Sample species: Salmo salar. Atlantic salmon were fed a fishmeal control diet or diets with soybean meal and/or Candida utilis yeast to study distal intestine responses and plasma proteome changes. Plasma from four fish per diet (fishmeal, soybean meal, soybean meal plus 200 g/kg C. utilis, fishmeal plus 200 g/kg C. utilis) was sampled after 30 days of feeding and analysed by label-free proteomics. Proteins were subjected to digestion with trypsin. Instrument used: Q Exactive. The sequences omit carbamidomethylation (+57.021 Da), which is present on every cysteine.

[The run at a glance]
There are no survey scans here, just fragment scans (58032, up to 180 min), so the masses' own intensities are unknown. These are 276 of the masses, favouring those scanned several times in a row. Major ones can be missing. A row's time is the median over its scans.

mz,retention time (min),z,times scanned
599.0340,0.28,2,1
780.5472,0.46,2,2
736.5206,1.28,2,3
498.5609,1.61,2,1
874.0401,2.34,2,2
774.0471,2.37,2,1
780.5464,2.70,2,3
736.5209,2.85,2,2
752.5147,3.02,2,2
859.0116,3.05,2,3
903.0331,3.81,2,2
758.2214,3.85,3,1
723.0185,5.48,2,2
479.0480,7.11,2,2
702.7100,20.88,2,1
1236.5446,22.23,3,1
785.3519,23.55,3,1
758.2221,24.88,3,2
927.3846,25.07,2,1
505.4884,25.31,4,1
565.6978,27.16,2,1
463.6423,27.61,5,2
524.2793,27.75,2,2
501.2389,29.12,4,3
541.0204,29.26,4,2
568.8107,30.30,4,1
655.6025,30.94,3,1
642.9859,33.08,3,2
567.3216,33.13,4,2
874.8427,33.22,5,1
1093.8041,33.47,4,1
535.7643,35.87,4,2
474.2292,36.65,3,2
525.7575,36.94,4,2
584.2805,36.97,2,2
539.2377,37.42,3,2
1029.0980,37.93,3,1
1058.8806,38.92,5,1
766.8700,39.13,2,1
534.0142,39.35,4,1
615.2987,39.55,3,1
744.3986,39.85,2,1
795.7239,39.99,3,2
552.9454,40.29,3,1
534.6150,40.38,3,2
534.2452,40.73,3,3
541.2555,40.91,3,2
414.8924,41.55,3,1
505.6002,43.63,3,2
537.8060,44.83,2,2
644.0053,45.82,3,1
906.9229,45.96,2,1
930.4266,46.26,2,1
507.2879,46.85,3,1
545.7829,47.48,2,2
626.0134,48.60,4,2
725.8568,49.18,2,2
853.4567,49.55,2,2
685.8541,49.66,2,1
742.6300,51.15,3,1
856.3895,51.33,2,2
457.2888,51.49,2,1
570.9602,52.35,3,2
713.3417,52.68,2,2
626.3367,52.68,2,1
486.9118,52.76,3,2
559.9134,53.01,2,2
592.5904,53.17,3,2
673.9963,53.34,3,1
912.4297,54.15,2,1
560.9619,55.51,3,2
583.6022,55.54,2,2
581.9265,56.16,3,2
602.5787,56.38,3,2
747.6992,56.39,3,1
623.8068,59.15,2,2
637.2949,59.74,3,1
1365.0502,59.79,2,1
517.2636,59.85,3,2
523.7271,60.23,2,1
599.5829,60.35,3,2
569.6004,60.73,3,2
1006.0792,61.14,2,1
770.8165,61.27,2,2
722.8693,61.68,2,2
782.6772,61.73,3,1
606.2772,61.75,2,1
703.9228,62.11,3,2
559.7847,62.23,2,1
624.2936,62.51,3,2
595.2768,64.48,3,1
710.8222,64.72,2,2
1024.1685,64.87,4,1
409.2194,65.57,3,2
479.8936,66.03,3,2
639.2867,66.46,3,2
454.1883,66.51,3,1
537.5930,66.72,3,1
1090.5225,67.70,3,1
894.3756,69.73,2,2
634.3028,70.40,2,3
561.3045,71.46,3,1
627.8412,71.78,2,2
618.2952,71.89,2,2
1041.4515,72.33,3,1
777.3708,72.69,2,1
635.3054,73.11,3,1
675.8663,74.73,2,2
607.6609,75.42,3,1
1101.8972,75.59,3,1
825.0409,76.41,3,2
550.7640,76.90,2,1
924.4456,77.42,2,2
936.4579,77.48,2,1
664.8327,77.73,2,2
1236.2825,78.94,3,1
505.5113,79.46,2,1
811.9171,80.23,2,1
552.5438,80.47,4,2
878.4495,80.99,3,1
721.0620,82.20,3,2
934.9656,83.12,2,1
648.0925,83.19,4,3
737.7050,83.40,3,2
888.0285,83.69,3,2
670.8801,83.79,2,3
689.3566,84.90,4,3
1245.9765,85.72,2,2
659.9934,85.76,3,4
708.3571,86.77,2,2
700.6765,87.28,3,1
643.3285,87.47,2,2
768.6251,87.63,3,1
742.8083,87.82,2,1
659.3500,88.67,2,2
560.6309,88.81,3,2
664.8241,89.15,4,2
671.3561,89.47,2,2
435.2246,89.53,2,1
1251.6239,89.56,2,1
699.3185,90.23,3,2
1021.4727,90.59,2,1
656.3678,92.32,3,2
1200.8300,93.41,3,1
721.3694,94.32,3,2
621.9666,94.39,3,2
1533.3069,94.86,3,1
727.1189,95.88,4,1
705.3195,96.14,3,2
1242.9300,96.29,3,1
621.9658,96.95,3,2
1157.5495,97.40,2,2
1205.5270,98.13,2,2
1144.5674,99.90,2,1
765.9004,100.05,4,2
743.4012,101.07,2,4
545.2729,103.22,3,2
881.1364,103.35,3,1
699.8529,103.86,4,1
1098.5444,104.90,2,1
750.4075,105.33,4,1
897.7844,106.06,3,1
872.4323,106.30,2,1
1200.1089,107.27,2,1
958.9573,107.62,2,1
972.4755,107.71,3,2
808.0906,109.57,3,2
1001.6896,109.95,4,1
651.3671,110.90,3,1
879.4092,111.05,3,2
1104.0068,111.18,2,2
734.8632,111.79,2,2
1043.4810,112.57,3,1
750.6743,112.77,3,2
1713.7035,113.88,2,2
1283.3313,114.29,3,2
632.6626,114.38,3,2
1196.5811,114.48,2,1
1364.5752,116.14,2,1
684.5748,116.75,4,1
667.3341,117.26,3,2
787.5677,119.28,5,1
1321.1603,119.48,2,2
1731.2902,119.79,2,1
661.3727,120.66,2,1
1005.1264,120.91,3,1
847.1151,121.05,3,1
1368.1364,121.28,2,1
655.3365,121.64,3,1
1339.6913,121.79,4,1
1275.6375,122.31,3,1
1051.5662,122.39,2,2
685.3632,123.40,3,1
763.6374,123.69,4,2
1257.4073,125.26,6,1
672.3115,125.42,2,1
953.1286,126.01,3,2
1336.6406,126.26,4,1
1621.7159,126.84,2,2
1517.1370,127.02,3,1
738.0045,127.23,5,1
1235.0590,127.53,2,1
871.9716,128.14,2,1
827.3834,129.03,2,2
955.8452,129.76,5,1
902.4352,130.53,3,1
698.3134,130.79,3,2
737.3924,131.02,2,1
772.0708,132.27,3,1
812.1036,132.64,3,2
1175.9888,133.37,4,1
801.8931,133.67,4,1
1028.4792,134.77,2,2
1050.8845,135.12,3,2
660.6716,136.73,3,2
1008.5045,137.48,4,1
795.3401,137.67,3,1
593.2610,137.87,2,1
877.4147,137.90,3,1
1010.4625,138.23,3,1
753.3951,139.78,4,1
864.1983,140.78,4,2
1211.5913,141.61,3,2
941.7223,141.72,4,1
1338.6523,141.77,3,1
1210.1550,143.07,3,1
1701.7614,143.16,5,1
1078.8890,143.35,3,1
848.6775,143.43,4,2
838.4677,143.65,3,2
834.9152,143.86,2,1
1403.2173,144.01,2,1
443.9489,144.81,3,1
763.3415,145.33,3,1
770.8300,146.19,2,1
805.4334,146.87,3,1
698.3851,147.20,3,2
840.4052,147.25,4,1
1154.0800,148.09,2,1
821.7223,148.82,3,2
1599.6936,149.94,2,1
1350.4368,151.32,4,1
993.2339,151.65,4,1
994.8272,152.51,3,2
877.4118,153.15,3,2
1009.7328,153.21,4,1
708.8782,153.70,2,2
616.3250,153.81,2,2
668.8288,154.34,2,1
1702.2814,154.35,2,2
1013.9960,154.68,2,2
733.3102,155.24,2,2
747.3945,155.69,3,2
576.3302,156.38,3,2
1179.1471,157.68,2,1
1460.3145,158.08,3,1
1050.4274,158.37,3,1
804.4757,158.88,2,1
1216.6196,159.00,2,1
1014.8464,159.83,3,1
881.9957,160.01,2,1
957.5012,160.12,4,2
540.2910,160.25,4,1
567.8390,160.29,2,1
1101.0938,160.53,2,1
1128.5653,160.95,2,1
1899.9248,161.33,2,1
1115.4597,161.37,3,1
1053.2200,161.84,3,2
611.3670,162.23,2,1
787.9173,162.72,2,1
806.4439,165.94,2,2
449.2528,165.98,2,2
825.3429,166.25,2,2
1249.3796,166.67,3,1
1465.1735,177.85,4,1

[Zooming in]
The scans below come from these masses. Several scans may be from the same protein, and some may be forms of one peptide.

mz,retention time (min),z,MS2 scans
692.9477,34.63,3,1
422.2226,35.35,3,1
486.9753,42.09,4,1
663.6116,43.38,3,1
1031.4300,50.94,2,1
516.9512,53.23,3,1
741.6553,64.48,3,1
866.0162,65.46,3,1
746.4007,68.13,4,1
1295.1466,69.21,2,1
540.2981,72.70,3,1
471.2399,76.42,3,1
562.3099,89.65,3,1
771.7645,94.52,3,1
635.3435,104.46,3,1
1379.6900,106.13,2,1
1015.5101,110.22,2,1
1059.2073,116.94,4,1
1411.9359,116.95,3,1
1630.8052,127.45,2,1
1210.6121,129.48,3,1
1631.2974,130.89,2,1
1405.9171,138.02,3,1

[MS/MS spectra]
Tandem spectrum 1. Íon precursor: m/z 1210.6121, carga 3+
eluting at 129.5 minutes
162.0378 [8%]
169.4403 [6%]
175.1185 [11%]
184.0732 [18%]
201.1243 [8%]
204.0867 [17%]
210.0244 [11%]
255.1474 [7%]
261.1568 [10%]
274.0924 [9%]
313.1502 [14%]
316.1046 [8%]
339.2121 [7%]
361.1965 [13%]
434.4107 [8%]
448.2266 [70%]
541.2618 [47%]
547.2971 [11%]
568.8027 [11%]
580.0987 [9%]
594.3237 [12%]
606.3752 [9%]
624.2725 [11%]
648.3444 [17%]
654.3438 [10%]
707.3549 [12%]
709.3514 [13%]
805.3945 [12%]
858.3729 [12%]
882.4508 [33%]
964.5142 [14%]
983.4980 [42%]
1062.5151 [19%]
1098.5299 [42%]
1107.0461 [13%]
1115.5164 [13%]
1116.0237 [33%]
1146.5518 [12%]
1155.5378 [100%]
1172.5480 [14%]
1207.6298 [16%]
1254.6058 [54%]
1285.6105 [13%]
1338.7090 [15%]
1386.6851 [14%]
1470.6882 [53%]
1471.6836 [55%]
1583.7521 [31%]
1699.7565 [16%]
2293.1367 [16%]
Candidate: TPSTPLVGTQATAIPAPTNLDISEVGDTSFTVSWR
Match probability: 0.90
Also possible: none
Protein: Fibronectin (LOC106593628, A0ABM3D583)
Assigned peaks: 1155.5378 y10, 448.2266 y3, 1471.6836 y13 iso1, 1254.6058 y11, 1470.6882 y13, 541.2618 y9-NH3 2+, 983.4980 y8, 1098.5299 y9, 882.4508 y7, 1583.7521 y14, 1062.5151 y19 2+, 648.3444 y5, 1207.6298 b13-H2O, 1338.7090 b14, 313.1502 int. PTN, 964.5142 b10-H2O, 361.1965 y2, 594.3237 int. PAPTNL, 1146.5518 y21 2+, 175.1185 y1, 547.2971 y4, 654.3438 int. PTNLDI, 201.1243 int. IS

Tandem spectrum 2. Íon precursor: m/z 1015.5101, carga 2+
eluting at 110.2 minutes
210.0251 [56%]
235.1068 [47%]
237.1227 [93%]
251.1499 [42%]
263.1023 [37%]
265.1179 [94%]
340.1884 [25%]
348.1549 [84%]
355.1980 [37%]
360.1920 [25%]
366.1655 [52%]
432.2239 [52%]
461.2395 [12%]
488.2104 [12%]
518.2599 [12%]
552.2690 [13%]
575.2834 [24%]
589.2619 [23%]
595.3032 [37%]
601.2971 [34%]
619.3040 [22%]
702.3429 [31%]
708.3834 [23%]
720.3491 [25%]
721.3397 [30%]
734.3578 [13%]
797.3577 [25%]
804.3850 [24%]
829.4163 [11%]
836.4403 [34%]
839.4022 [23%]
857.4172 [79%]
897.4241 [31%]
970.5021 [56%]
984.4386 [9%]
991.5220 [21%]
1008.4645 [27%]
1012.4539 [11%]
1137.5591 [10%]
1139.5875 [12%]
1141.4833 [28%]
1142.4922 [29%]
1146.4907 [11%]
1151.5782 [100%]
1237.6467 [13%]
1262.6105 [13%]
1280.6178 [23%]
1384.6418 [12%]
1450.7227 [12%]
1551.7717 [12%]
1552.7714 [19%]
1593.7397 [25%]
Candidate: TYTITGLEPGTSYTIHIY
Match probability: 0.90
Also possible: none
Protein: Fibronectin (LOC106593628, A0ABM3D583)
Assigned peaks: 1151.5782 y10, 265.1179 b2, 237.1227 a2, 348.1549 b3-H2O, 432.2239 y3, 366.1655 b3, 340.1884 int. LEP, 1280.6178 y11, 619.3040 b6-H2O, 1552.7714 y14 iso1, 1262.6105 y11-H2O, 461.2395 b4-H2O, 1551.7717 y14, 1450.7227 y13

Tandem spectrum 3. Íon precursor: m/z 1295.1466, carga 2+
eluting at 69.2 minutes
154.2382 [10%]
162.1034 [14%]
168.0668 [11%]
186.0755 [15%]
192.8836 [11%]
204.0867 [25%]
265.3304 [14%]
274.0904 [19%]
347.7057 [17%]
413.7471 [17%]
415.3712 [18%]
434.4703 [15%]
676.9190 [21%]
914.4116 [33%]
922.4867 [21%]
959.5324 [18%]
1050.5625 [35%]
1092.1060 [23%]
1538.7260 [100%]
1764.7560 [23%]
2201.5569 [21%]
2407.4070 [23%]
Candidate: VTIQTELHQPSTLPEPPQEGACR selected as M+1
Match probability: 0.60
Also possible: none
Protein: Fibronectin (LOC106593628, A0ABM3D583), if the peptide is right
Assigned peaks: 1538.7260 y14, 1050.5625 b9, 914.4116 y8, 922.4867 b8

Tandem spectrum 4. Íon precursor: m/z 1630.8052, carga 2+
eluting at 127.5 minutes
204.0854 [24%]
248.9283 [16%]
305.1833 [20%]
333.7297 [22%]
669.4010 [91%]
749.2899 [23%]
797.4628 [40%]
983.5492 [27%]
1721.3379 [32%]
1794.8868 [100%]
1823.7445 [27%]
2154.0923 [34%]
Candidate: DVTSDSGSIFVSGLTPGTEYTYSVQPIINGR
Match probability: 0.60
Also possible: none
Protein: Fibronectin (LOC106593628, A0ABM3D583), if the peptide is right
Assigned peaks: 1794.8868 y16, 669.4010 y6, 797.4628 y7, 983.5492 y9, 749.2899 b8

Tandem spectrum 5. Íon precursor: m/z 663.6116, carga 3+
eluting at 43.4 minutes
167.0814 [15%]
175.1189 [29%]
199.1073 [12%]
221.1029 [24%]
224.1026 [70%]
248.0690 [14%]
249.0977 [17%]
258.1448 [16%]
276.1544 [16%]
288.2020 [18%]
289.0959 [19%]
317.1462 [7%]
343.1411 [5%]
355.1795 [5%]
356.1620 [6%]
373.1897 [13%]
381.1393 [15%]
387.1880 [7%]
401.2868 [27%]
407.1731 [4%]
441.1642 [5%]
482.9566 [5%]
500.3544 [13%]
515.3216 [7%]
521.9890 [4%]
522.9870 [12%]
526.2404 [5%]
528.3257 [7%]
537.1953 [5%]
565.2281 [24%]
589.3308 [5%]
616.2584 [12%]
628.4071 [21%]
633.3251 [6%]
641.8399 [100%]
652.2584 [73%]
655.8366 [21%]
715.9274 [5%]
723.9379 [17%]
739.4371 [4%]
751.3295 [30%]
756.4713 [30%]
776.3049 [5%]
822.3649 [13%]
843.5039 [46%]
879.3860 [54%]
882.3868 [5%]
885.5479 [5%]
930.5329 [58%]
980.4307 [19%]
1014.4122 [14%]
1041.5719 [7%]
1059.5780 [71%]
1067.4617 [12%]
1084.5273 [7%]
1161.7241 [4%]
Candidate: QMLCTCQSTGAVSCEEK
Match probability: 0.99
Also possible: none
Protein: a variant or close relative of Fibronectin (LOC106593628, A0ABM3D583)
Assigned peaks: 652.2584 y5, 879.3860 y8, 751.3295 y6, 565.2281 y4, 980.4307 y9, 258.1448 y2-H2O, 276.1544 y2, 373.1897 b3, 822.3649 y7, 616.2584 b5-H2O, 1067.4617 y10, 317.1462 int. QST, 387.1880 y3-H2O, 356.1620 b3-NH3, 355.1795 b3-H2O

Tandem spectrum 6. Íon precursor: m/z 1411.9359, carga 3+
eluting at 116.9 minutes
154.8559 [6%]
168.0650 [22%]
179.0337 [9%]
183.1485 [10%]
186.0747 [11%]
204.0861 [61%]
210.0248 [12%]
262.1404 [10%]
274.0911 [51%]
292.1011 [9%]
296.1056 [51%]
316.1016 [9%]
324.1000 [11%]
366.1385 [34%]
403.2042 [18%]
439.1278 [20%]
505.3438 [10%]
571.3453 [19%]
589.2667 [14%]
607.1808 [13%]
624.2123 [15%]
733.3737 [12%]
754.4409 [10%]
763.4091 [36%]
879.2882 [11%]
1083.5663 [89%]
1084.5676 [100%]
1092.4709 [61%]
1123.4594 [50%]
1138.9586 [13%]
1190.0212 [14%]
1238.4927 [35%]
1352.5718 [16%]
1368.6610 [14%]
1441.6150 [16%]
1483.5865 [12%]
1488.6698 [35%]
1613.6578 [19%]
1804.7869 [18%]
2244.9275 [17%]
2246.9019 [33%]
Candidate: CYDNAGGASYVVGQTWEKPYQGWMMIDCTCLGEGNGR selected as M+3
Match probability: 0.60
Also possible: CYDNAGGASYVVGQ[Deamidated]TWEKPYQGWMMIDCTCLGEGNGR selected as M+2 (confidence 0.25)
The 1 Da shift has two readings: isotope or deamidation.
Protein: a variant or close relative of Fibronectin (LOC106593628, A0ABM3D583)
Assigned peaks under the best match: 296.1056 a2, 1123.4594 y10, 1238.4927 y11, 439.1278 b3, 1613.6578 y14, 403.2042 y4, 2244.9275 y19, 624.2123 b5, 589.2667 y6, 607.1808 b5-NH3, 879.2882 b9-NH3, 324.1000 b2

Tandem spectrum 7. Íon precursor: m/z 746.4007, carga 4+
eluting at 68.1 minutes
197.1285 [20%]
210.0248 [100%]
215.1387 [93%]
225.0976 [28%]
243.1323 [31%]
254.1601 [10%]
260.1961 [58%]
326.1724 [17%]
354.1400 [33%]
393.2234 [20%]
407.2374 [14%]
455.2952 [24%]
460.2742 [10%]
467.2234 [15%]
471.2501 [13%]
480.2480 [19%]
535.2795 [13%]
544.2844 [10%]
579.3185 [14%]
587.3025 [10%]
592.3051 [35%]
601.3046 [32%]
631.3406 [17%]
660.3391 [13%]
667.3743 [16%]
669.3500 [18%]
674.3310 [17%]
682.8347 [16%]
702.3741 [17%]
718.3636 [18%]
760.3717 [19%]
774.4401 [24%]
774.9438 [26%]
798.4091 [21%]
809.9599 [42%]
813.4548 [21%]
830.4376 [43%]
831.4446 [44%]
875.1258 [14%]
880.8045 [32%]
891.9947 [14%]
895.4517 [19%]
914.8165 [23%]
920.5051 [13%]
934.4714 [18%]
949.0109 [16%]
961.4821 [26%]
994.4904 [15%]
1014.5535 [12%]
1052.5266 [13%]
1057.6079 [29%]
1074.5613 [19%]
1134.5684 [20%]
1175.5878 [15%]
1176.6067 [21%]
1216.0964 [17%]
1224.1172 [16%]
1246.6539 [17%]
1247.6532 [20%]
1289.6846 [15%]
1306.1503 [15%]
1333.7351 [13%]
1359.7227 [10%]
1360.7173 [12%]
Candidate: ELTPRPHAGQNYATISGLRPGTEYIIK
Match probability: 0.90
Also possible: none
Protein: Fibronectin (LOC106593628, A0ABM3D583)
Assigned peaks: 215.1387 a2, 260.1961 y2, 831.4446 b7, 809.9599 y15 2+, 592.3051 b11-H2O 2+, 601.3046 b11 2+, 243.1323 b2, 774.9438 y14 2+ iso1, 774.4401 y14 2+, 760.3717 b14-NH3 2+, 480.2480 b9 2+, 718.3636 b13 2+, 326.1724 b3-H2O, 674.3310 b12-NH3 2+, 667.3743 y12 2+, 1224.1172 b23 2+, 682.8347 b12 2+, 579.3185 b5-H2O, 920.5051 y8, 471.2501 b9-H2O 2+, 535.2795 b10-H2O 2+, 1333.7351 y12, 544.2844 b10 2+

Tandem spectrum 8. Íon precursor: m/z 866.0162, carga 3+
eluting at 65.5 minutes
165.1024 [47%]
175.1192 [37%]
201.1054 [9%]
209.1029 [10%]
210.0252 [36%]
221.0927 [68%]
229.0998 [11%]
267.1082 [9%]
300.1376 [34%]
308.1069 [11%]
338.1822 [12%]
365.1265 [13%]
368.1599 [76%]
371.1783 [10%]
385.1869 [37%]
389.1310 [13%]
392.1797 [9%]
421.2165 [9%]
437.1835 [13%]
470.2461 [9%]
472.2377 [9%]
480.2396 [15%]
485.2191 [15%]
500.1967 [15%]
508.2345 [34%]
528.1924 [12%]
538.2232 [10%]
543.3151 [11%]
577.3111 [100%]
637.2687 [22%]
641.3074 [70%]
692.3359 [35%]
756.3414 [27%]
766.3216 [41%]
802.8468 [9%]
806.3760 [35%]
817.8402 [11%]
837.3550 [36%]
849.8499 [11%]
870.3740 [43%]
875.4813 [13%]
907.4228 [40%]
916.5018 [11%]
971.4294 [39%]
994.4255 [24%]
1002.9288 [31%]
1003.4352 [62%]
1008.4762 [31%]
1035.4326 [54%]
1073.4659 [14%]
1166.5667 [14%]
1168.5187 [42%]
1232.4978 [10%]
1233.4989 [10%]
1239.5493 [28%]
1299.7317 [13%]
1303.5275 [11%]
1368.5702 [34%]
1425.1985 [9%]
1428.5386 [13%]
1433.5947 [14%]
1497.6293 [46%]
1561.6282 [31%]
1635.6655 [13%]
Candidate: YGFCPMAAHEEACTTNDGVM[Oxidation]YR
Match probability: 0.99
Also possible: none
Protein: Fibronectin (LOC106593628, A0ABM3D583)
Assigned peaks: 577.3111 y5-CH4SO, 368.1599 b3, 641.3074 y5, 221.0927 b2, 1035.4326 b9, 1497.6293 y13-CH4SO, 870.3740 y7, 907.4228 y8-CH4SO, 971.4294 y8, 175.1192 y1, 806.3760 y7-CH4SO, 692.3359 y6-CH4SO, 300.1376 int. PMA, 508.2345 int. PMAAH, 1561.6282 y13, 1008.4762 y9-CH4SO, 1239.5493 y11-CH4SO, 756.3414 y6, 500.1967 a4, 485.2191 y3, 389.1310 int. CPM, 365.1265 int. GFC, 338.1822 y2, 528.1924 b4, 849.8499 y14 2+, 1303.5275 y11, 371.1783 int. PMAA, 1233.4989 y10 iso1, 1232.4978 y10

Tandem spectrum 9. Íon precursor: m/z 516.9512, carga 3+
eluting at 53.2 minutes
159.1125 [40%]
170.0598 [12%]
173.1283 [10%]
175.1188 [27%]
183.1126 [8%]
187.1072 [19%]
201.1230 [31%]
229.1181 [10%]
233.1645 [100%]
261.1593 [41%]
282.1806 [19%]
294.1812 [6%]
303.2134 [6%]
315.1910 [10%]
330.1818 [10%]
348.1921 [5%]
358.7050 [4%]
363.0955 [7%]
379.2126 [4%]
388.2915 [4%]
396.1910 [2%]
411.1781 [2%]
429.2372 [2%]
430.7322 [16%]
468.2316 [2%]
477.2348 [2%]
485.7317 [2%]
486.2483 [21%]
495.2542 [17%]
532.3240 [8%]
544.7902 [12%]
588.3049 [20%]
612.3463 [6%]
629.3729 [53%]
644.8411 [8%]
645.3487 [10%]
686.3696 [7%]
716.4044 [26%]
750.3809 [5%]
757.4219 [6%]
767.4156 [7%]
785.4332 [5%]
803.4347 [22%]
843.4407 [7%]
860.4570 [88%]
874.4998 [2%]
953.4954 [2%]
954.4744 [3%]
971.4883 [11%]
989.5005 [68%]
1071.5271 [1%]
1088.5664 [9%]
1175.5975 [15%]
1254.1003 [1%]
Candidate: LFLSVEGSSPTQKR
Match probability: 0.99
Also possible: none
Protein: Fibronectin (LOC106593628, A0ABM3D583)
Assigned peaks: 233.1645 a2, 860.4570 y8, 989.5005 y9, 629.3729 y5, 261.1593 b2, 159.1125 int. SV-CO, 201.1230 int. LS, 175.1188 y1, 716.4044 y6, 803.4347 y7, 486.2483 y9-H2O 2+, 588.3049 y11 2+, 187.1072 int. SV, 495.2542 y9 2+, 430.7322 y8 2+, 1175.5975 y11, 544.7902 y10 2+, 971.4883 y9-H2O, 330.1818 int. FLS-H2O, 229.1181 int. VE, 315.1910 y5 2+, 173.1283 int. LS-CO, 645.3487 y12 2+ iso1, 1088.5664 y10, 644.8411 y12 2+, 183.1126 int. LS-H2O, 532.3240 y4, 303.2134 y2, 612.3463 y5-NH3, 785.4332 y7-H2O, 348.1921 int. FLS, 358.7050 y6 2+, 429.2372 int. LSVE

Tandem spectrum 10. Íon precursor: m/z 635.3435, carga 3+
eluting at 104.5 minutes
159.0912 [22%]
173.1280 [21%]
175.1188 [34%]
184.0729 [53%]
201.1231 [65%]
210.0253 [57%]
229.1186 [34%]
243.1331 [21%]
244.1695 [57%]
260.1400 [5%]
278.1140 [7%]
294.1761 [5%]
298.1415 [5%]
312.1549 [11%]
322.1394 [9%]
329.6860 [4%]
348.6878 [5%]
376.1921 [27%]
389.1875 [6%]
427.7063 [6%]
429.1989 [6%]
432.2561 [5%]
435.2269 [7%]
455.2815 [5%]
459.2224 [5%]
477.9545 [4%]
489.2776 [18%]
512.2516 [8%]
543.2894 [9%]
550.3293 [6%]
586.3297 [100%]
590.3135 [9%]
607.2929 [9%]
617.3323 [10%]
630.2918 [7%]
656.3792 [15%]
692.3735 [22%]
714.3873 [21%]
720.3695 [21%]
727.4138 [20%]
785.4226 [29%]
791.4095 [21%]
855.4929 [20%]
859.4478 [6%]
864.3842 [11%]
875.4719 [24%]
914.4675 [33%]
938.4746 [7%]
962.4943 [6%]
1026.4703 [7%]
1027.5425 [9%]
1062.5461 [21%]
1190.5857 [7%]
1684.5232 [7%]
Candidate: VETITGYLIEAQPLGGSR
Match probability: 0.99
Also possible: none
Protein: Fibronectin (LOC106593628, A0ABM3D583)
Assigned peaks: 586.3297 y6, 201.1231 a2, 229.1186 b2, 175.1188 y1, 914.4675 y9, 785.4226 y8, 376.1921 y4, 243.1331 int. IE, 714.3873 y7, 489.2776 y5, 312.1549 b3-H2O, 1027.5425 y10, 322.1394 int. TGY, 859.4478 b8-H2O

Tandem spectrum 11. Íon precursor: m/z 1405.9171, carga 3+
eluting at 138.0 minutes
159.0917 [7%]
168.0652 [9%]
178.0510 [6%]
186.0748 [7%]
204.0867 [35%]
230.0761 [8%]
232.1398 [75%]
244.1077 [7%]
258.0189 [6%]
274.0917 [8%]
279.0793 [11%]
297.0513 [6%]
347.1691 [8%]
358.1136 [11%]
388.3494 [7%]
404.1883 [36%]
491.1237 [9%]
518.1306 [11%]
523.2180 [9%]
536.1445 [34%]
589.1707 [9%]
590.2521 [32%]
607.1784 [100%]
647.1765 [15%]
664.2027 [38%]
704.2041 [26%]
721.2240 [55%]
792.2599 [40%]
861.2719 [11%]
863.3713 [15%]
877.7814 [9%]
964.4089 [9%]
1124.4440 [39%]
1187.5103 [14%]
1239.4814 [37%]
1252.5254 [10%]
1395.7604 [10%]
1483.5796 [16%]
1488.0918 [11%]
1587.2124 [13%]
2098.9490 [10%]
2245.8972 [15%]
Candidate: CYDN[Ammonia-loss]AGGASYVVGQTWEKPYQGWMM[Oxidation]VDCTCLGEGNGR
Match probability: 0.25
Also possible: CYDN[Ammonia-loss]AGGASYVVGQTWEKPYQGWM[Oxidation]MVDCTCLGEGNGR (confidence 0.15)
Positional isomers that this scan does not fully resolve.
Protein: Fibronectin (LOC106593628, A0ABM3D583), if the peptide is right
Assigned peaks under the best match: 607.1784 b5, 232.1398 y2, 721.2240 b7, 792.2599 b8, 664.2027 b6, 536.1445 b4, 704.2041 b7-NH3, 647.1765 b6-NH3, 518.1306 b4-H2O, 1252.5254 y21 2+, 589.1707 b5-H2O, 159.0917 immonium W, 244.1077 int. GW

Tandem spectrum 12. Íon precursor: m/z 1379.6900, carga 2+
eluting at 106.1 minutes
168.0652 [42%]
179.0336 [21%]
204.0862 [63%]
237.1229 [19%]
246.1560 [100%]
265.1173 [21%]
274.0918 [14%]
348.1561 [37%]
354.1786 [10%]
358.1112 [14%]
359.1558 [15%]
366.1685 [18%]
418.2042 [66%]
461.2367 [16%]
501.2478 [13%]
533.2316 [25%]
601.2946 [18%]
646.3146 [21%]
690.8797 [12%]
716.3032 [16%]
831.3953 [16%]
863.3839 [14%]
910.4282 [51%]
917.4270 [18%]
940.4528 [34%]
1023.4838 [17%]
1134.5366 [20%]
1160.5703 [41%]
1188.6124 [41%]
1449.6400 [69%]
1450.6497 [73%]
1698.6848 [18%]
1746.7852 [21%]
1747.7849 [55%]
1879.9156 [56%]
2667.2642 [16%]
Against scan 2, the neutral mass is about 728.36 Da heavier. Recurring here: that scan's b2 and b3. Shifted by that mass: scan 2's y3 to 1160.5703 (y10 here), y10 to 1879.9156 (y17 here).
Candidate: TYTITGLEPGTSYTIHIYTIN[Deamidated]GDAR
Match probability: 0.90
Also possible: none
Protein: Fibronectin (LOC106593628, A0ABM3D583)
Assigned peaks: 246.1560 y2, 418.2042 y4, 1879.9156 y17, 910.4282 y8, 1160.5703 y10, 348.1561 b3-H2O, 533.2316 y5, 646.3146 y6, 265.1173 b2, 237.1229 a2, 366.1685 b3, 461.2367 b4-H2O

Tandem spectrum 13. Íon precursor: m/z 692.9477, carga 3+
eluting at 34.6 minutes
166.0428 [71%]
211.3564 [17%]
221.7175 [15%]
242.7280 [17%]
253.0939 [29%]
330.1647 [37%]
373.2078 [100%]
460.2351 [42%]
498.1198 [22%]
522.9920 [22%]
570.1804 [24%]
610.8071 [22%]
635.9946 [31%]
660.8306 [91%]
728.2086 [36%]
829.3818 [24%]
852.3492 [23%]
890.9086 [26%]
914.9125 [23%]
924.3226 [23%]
Candidate: HDVLGHMM[Oxidation]QCTCMGNNR
Match probability: 0.55
Also possible: HDVLGHM[Oxidation]MQCTCMGNNR (confidence 0.30)
Positional isomers that this scan does not fully resolve.
Protein: a variant or close relative of Fibronectin (LOC106593628, A0ABM3D583)
Assigned peaks under the best match: 460.2351 y4, 330.1647 b6 2+, 253.0939 b2, 852.3492 y7

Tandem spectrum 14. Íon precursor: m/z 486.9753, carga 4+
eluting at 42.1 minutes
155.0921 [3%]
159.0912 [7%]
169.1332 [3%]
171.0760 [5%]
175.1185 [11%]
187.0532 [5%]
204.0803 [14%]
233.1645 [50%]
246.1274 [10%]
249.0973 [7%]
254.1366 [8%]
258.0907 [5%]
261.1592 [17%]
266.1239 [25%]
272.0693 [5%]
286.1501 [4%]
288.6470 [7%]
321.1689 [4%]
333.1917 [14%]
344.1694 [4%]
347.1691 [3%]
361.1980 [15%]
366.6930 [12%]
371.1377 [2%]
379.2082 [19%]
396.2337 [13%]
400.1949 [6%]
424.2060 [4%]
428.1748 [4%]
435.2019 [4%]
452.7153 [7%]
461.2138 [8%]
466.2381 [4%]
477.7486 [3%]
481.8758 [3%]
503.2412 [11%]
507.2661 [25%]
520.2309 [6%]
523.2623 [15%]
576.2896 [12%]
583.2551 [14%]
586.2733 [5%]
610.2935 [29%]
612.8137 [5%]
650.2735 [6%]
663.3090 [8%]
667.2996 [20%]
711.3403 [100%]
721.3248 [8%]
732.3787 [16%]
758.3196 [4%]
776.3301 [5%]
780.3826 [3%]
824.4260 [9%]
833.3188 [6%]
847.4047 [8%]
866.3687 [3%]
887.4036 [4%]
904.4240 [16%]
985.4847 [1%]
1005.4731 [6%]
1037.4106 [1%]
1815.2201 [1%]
Candidate: HQLQCLCTGN[Deamidated]GRGEWK
Match probability: 0.99
Also possible: none
Protein: Fibronectin (LOC106593628, A0ABM3D583)
Assigned peaks: 507.2661 b4, 266.1239 b2, 667.2996 b5, 379.2082 b3, 904.4240 y8, 732.3787 y6, 361.1980 b3-H2O, 333.1917 y2, 583.2551 y10 2+, 366.6930 y6 2+, 503.2412 y9 2+, 254.1366 b4 2+, 847.4047 y7, 159.0912 immonium W, 249.0973 b2-NH3, 452.7153 y8 2+, 1005.4731 y9, 650.2735 b5-NH3, 400.1949 int. GRGE, 424.2060 y7 2+, 887.4036 y8-NH3, 780.3826 b6

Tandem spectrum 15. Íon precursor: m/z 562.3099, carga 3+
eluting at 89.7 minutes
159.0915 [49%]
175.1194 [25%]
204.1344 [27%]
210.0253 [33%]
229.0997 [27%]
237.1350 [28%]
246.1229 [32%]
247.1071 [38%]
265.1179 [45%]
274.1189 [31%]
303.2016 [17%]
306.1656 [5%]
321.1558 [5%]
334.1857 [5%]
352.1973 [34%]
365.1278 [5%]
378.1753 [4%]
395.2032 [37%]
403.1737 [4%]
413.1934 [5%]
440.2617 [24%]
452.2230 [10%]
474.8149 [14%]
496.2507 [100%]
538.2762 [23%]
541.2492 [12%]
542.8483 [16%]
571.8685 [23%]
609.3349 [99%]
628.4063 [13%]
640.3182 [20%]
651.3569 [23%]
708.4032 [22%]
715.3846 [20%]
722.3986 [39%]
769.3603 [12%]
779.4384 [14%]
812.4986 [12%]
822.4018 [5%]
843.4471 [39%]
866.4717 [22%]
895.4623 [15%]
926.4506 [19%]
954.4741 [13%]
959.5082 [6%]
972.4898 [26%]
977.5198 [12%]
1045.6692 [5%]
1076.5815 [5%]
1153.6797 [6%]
Candidate: TIHWLAPSAVITGYR
Match probability: 0.99
Also possible: none
Protein: a variant or close relative of Fibronectin (LOC106593628, A0ABM3D583)
Assigned peaks: 496.2507 y4, 609.3349 y5, 159.0915 immonium W, 722.3986 b6, 395.2032 y3, 352.1973 b3, 175.1194 y1, 651.3569 b5, 538.2762 b4, 708.4032 y6, 866.4717 y8, 779.4384 y7, 977.5198 b9, 959.5082 b9-H2O, 1076.5815 b10, 334.1857 b3-H2O, 321.1558 y2-NH3, 378.1753 y3-NH3

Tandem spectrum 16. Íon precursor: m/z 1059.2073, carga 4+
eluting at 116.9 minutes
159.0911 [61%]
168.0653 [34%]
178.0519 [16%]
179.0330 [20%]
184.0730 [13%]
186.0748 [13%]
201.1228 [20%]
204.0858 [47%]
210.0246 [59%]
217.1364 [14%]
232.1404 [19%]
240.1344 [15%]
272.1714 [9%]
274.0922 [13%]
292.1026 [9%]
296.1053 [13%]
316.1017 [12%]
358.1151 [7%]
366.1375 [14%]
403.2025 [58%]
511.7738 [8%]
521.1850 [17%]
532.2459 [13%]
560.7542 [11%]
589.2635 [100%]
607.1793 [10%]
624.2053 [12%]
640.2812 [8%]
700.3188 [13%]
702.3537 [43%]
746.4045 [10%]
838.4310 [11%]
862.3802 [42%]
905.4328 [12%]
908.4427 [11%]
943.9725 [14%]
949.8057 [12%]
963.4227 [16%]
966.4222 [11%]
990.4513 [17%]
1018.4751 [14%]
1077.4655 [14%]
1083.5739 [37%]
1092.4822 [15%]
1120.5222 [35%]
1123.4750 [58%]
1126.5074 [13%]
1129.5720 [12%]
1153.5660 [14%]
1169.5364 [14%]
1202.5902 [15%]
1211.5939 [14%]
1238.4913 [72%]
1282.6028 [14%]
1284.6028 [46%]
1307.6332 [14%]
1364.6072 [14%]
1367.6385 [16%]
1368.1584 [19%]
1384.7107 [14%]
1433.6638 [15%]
Candidate: CYDNAGGASYVVGQTWEKPYQGWMMIDCTCLGEGNGR selected as M+3
Match probability: 0.85
Also possible: none
Protein: a variant or close relative of Fibronectin (LOC106593628, A0ABM3D583)
Assigned peaks: 589.2635 y6, 1238.4913 y11, 159.0911 immonium W, 403.2025 y4, 1123.4750 y10, 702.3537 y7, 862.3802 y8, 232.1404 y2, 963.4227 y9, 532.2459 y5, 296.1053 a2, 624.2053 b5, 607.1793 b5-NH3

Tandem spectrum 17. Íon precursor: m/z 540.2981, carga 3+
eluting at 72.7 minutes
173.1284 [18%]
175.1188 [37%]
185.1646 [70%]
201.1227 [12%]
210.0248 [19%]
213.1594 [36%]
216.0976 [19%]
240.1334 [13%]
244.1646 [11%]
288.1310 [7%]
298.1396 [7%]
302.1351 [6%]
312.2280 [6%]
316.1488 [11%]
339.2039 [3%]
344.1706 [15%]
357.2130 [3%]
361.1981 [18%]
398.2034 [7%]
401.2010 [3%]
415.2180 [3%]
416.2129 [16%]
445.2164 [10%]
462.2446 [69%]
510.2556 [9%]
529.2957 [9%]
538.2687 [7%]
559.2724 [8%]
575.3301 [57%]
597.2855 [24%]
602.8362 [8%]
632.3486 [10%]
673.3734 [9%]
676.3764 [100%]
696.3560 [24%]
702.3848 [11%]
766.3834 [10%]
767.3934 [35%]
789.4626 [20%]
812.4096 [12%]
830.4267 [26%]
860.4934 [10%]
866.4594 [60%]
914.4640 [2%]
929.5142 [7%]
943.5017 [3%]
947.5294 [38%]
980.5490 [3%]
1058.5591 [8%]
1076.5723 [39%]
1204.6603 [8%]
Candidate: ISDVKESAITLTWR
Match probability: 0.99
Also possible: none
Protein: a variant or close relative of Fibronectin (LOC106593628, A0ABM3D583)
Assigned peaks: 676.3764 y5, 462.2446 y3, 575.3301 y4, 1076.5723 y9, 947.5294 y8, 175.1188 y1, 830.4267 b8, 789.4626 y6, 361.1981 y2, 173.1284 a2, 416.2129 int. KESA, 344.1706 y2-NH3, 201.1227 b2, 812.4096 b8-H2O, 316.1488 b3, 860.4934 y7, 445.2164 y3-NH3, 602.8362 y10 2+, 1204.6603 y10, 1058.5591 y9-H2O, 929.5142 y8-H2O, 298.1396 b3-H2O, 302.1351 int. SDV, 415.2180 b4, 943.5017 b9, 357.2130 int. VKE, 339.2039 int. VKE-H2O, 401.2010 int. ESAI

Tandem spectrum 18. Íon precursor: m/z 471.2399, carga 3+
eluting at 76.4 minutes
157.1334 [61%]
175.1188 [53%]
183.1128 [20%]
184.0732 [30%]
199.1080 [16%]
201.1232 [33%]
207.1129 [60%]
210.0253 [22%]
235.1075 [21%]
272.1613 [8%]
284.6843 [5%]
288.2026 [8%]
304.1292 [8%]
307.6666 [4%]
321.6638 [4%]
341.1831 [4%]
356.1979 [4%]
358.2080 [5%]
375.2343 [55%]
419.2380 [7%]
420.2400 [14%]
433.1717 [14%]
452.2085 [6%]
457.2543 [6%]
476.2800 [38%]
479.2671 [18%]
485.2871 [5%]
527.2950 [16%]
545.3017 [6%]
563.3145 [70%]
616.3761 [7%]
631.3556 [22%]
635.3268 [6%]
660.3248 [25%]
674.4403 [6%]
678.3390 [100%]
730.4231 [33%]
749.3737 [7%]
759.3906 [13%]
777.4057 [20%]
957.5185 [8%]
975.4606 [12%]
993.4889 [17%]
Candidate: ALSFSEVDSTSLR
Match probability: 0.99
Also possible: none
Protein: Fibronectin (LOC106593628, A0ABM3D583)
Assigned peaks: 678.3390 y6, 563.3145 y5, 157.1334 a2, 207.1129 int. SF-CO, 375.2343 y3, 175.1188 y1, 476.2800 y4, 201.1232 int. LS, 660.3248 y6-H2O, 235.1075 int. SF, 183.1128 int. LS-H2O, 777.4057 y7, 993.4889 y9, 759.3906 y7-H2O, 975.4606 y9-H2O, 272.1613 b3, 288.2026 y2, 545.3017 y5-H2O, 358.2080 y3-NH3

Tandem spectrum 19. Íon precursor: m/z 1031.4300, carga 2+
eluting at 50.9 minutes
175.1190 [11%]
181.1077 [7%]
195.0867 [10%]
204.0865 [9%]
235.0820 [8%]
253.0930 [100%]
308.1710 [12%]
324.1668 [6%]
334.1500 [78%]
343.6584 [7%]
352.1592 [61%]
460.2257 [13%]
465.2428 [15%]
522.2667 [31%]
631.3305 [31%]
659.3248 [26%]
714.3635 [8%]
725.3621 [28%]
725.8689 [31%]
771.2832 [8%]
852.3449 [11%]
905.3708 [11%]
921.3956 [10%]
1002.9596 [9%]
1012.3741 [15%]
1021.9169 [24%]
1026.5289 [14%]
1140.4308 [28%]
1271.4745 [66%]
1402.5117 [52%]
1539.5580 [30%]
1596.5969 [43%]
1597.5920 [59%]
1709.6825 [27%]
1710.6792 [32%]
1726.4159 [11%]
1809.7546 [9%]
Candidate: HDVLGHMMQCTCMGNNR selected as M+1
Match probability: 0.90
Also possible: none
Protein: a variant or close relative of Fibronectin (LOC106593628, A0ABM3D583)
Assigned peaks: 253.0930 b2, 334.1500 b3-H2O, 1271.4745 y10, 352.1592 b3, 1597.5920 y13 iso1, 1402.5117 y11, 1596.5969 y13, 1710.6792 y14 iso1, 631.3305 a6, 522.2667 b5, 1539.5580 y12, 1140.4308 y9, 1709.6825 y14, 659.3248 b6, 1021.9169 precursor-H2O 2+, 1012.3741 y8, 465.2428 b4, 460.2257 y4, 308.1710 int. LGH, 175.1190 y1, 852.3449 y7, 195.0867 int. GH, 235.0820 b2-H2O, 324.1668 a3

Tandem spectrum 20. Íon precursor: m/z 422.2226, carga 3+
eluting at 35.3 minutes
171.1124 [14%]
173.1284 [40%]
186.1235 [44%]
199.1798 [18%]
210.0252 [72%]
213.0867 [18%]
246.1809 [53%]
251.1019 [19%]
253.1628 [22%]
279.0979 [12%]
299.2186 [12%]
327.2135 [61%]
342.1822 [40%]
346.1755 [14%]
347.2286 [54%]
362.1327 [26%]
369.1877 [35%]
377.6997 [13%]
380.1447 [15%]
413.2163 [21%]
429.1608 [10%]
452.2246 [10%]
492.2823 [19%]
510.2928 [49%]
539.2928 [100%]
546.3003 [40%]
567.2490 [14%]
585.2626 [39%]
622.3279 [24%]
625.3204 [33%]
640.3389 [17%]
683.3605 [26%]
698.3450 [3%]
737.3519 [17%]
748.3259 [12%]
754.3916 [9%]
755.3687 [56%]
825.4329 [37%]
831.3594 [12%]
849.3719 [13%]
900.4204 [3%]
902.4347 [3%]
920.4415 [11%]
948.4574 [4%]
Candidate: GLRPDTDYTVK
Match probability: 0.99
Also possible: none
Protein: Fibronectin (LOC106593628, A0ABM3D583)
Assigned peaks: 539.2928 b5, 327.2135 b3, 755.3687 b7, 347.2286 y3, 246.1809 y2, 510.2928 y4, 369.1877 int. RPD, 625.3204 y5, 362.1327 int. TDY-H2O, 622.3279 b6-H2O, 251.1019 int. DY-CO, 492.2823 y4-H2O, 213.0867 int. PD, 640.3389 b6, 737.3519 b7-H2O, 380.1447 int. TDY, 171.1124 b2, 299.2186 a3, 279.0979 int. DY, 920.4415 y8-H2O, 429.1608 int. PDTD, 900.4204 b8-H2O

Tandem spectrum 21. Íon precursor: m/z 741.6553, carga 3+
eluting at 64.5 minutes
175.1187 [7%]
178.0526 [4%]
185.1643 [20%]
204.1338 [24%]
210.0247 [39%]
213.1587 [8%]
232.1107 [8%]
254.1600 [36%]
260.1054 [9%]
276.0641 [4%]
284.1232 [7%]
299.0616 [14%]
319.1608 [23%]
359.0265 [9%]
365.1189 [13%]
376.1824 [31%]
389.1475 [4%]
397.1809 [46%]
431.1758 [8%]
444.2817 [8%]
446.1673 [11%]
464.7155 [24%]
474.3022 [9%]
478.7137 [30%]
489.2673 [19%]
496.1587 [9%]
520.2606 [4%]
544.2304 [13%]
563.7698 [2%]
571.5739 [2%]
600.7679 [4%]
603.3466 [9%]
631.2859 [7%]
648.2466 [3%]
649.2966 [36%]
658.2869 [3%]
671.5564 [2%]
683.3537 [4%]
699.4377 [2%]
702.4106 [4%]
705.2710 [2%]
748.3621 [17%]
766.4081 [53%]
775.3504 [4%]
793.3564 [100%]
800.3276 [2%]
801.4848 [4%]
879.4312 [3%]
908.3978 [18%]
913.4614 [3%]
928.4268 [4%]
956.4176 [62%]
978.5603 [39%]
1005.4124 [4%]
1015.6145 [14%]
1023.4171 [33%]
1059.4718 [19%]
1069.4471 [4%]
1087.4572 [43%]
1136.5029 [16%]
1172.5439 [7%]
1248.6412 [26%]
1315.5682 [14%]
Candidate: RPHETGDYMLDCVCLGN[Deamidated]GK
Match probability: 0.98
Also possible: none
Protein: Fibronectin (LOC106593628, A0ABM3D583)
Assigned peaks: 793.3564 b7, 956.4176 b8, 397.1809 b7 2+, 1087.4572 b9, 649.2966 y6, 254.1600 b2, 1023.4171 y9, 376.1824 y4, 478.7137 b8 2+, 204.1338 y2, 319.1608 y3, 489.2673 y5, 908.3978 y8, 748.3621 y7, 1136.5029 y10, 1315.5682 b11, 544.2304 b9 2+, 446.1673 int. CLGN[Deamidated], 260.1054 int. CV, 232.1107 int. CV-CO, 389.1475 int. LDC, 1069.4471 b9-H2O, 276.0641 int. DC, 1005.4124 y9-H2O, 775.3504 b7-H2O, 928.4268 a8, 520.2606 b4, 600.7679 b10 2+, 658.2869 b11 2+

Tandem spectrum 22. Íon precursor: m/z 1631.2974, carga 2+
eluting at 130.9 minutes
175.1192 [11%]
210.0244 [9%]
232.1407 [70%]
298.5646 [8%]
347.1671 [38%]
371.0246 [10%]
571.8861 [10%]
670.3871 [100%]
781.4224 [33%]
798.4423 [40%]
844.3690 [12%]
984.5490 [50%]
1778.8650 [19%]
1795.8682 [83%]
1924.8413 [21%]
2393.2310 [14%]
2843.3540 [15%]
Candidate: DVTSDSGSIFVSGLTPGTEYTYSVQPIIN[Deamidated]GR
Match probability: 0.60
Also possible: none
Protein: Fibronectin (LOC106593628, A0ABM3D583), if the peptide is right
Assigned peaks: 670.3871 y6, 1795.8682 y16, 232.1407 y2, 984.5490 y9, 798.4423 y7, 347.1671 y3, 781.4224 y7-NH3, 1778.8650 y16-NH3, 844.3690 b9-H2O, 175.1192 y1

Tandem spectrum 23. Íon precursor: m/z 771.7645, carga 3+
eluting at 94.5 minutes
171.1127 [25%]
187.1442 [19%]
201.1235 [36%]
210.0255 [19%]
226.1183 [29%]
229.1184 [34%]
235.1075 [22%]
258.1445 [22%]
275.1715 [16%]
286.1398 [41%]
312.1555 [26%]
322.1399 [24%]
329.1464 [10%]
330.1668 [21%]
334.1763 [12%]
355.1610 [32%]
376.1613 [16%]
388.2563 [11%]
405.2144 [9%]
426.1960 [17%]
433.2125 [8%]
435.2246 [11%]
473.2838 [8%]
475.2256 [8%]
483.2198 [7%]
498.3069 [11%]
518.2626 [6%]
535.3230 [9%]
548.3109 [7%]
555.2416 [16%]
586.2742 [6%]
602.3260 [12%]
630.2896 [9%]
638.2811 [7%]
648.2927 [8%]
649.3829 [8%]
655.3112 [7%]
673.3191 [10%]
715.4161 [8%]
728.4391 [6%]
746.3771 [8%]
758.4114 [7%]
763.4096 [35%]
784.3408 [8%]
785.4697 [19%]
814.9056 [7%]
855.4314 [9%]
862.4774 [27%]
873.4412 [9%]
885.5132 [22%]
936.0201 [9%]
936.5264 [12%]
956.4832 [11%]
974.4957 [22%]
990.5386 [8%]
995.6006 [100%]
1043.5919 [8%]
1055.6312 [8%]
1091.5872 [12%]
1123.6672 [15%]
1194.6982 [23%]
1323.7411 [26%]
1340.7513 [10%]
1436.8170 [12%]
Compared with scan 10, this peptide measures about 409.26 Da heavier. Shared peaks include that scan's b2. Moved by the same mass: that scan's y4 to 785.4697 (y8 here), y6 to 995.6006 (y10 here), y7 to 1123.6672 (y11 here), y8 to 1194.6982 (y12 here), y9 to 1323.7411 (y13 here).
Candidate: VETITGYLIEAQPLGGSRPAIK
Match probability: 0.99
Also possible: none
Protein: Fibronectin (LOC106593628, A0ABM3D583)
Assigned peaks: 995.6006 y10, 201.1235 a2, 229.1184 b2, 1323.7411 y13, 312.1555 b3-H2O, 322.1399 int. TGY, 1194.6982 y12, 885.5132 y17 2+, 330.1668 b3, 785.4697 y8, 426.1960 int. EAQP, 1123.6672 y11, 936.5264 y18 2+ iso1, 334.1763 int. GYL, 1436.8170 y14, 498.3069 y10 2+, 435.2246 int. ITGY, 329.1464 int. EAQ, 936.0201 y18 2+, 990.5386 b9, 746.3771 b7-H2O, 728.4391 y7

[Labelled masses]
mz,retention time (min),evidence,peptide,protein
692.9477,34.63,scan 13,HDVLGHMM[Oxidation]QCTCMGNNR (site uncertain),a variant or close relative of Fibronectin (A0ABM3D583)
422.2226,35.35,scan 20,GLRPDTDYTVK,Fibronectin (A0ABM3D583)
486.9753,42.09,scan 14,HQLQCLCTGN[Deamidated]GRGEWK,Fibronectin (A0ABM3D583)
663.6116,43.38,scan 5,QMLCTCQSTGAVSCEEK,a variant or close relative of Fibronectin (A0ABM3D583)
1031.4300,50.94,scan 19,HDVLGHMMQCTCMGNNR selected as M+1,a variant or close relative of Fibronectin (A0ABM3D583)
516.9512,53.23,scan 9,LFLSVEGSSPTQKR,Fibronectin (A0ABM3D583)
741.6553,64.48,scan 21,RPHETGDYMLDCVCLGN[Deamidated]GK,Fibronectin (A0ABM3D583)
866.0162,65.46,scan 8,YGFCPMAAHEEACTTNDGVM[Oxidation]YR,Fibronectin (A0ABM3D583)
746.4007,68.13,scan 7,ELTPRPHAGQNYATISGLRPGTEYIIK,Fibronectin (A0ABM3D583)
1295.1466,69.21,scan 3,VTIQTELHQPSTLPEPPQEGACR selected as M+1 (uncertain),"Fibronectin (A0ABM3D583), if the peptide is right"
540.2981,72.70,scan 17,ISDVKESAITLTWR,a variant or close relative of Fibronectin (A0ABM3D583)
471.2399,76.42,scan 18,ALSFSEVDSTSLR,Fibronectin (A0ABM3D583)
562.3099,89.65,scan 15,TIHWLAPSAVITGYR,a variant or close relative of Fibronectin (A0ABM3D583)
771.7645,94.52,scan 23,VETITGYLIEAQPLGGSRPAIK,Fibronectin (A0ABM3D583)
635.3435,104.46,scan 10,VETITGYLIEAQPLGGSR,Fibronectin (A0ABM3D583)
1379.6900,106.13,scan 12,TYTITGLEPGTSYTIHIYTIN[Deamidated]GDAR,Fibronectin (A0ABM3D583)
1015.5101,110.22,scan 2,TYTITGLEPGTSYTIHIY,Fibronectin (A0ABM3D583)
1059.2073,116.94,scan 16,CYDNAGGASYVVGQTWEKPYQGWMMIDCTCLGEGNGR selected as M+3,a variant or close relative of Fibronectin (A0ABM3D583)
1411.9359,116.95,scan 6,CYDNAGGASYVVGQTWEKPYQGWMMIDCTCLGEGNGR selected as M+3 (uncertain),a variant or close relative of Fibronectin (A0ABM3D583)
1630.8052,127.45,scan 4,DVTSDSGSIFVSGLTPGTEYTYSVQPIINGR (uncertain),"Fibronectin (A0ABM3D583), if the peptide is right"
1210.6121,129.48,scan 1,TPSTPLVGTQATAIPAPTNLDISEVGDTSFTVSWR,Fibronectin (A0ABM3D583)
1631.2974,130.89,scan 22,DVTSDSGSIFVSGLTPGTEYTYSVQPIIN[Deamidated]GR (uncertain),"Fibronectin (A0ABM3D583), if the peptide is right"
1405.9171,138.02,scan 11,CYDN[Ammonia-loss]AGGASYVVGQTWEKPYQGWMM[Oxidation]VDCTCLGEGNGR (only a guess),"Fibronectin (A0ABM3D583), if the peptide is right"

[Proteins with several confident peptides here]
- Scans 1, 2, 5, 6, 7, 8, 9, 10, 12, 13, 14, 15, 16, 17, 18, 19, 20, 21 and 23: 17 peptides of Fibronectin (LOC106593628, A0ABM3D583) or of its close relatives. Scans 3, 4, 11 and 22 may belong here too.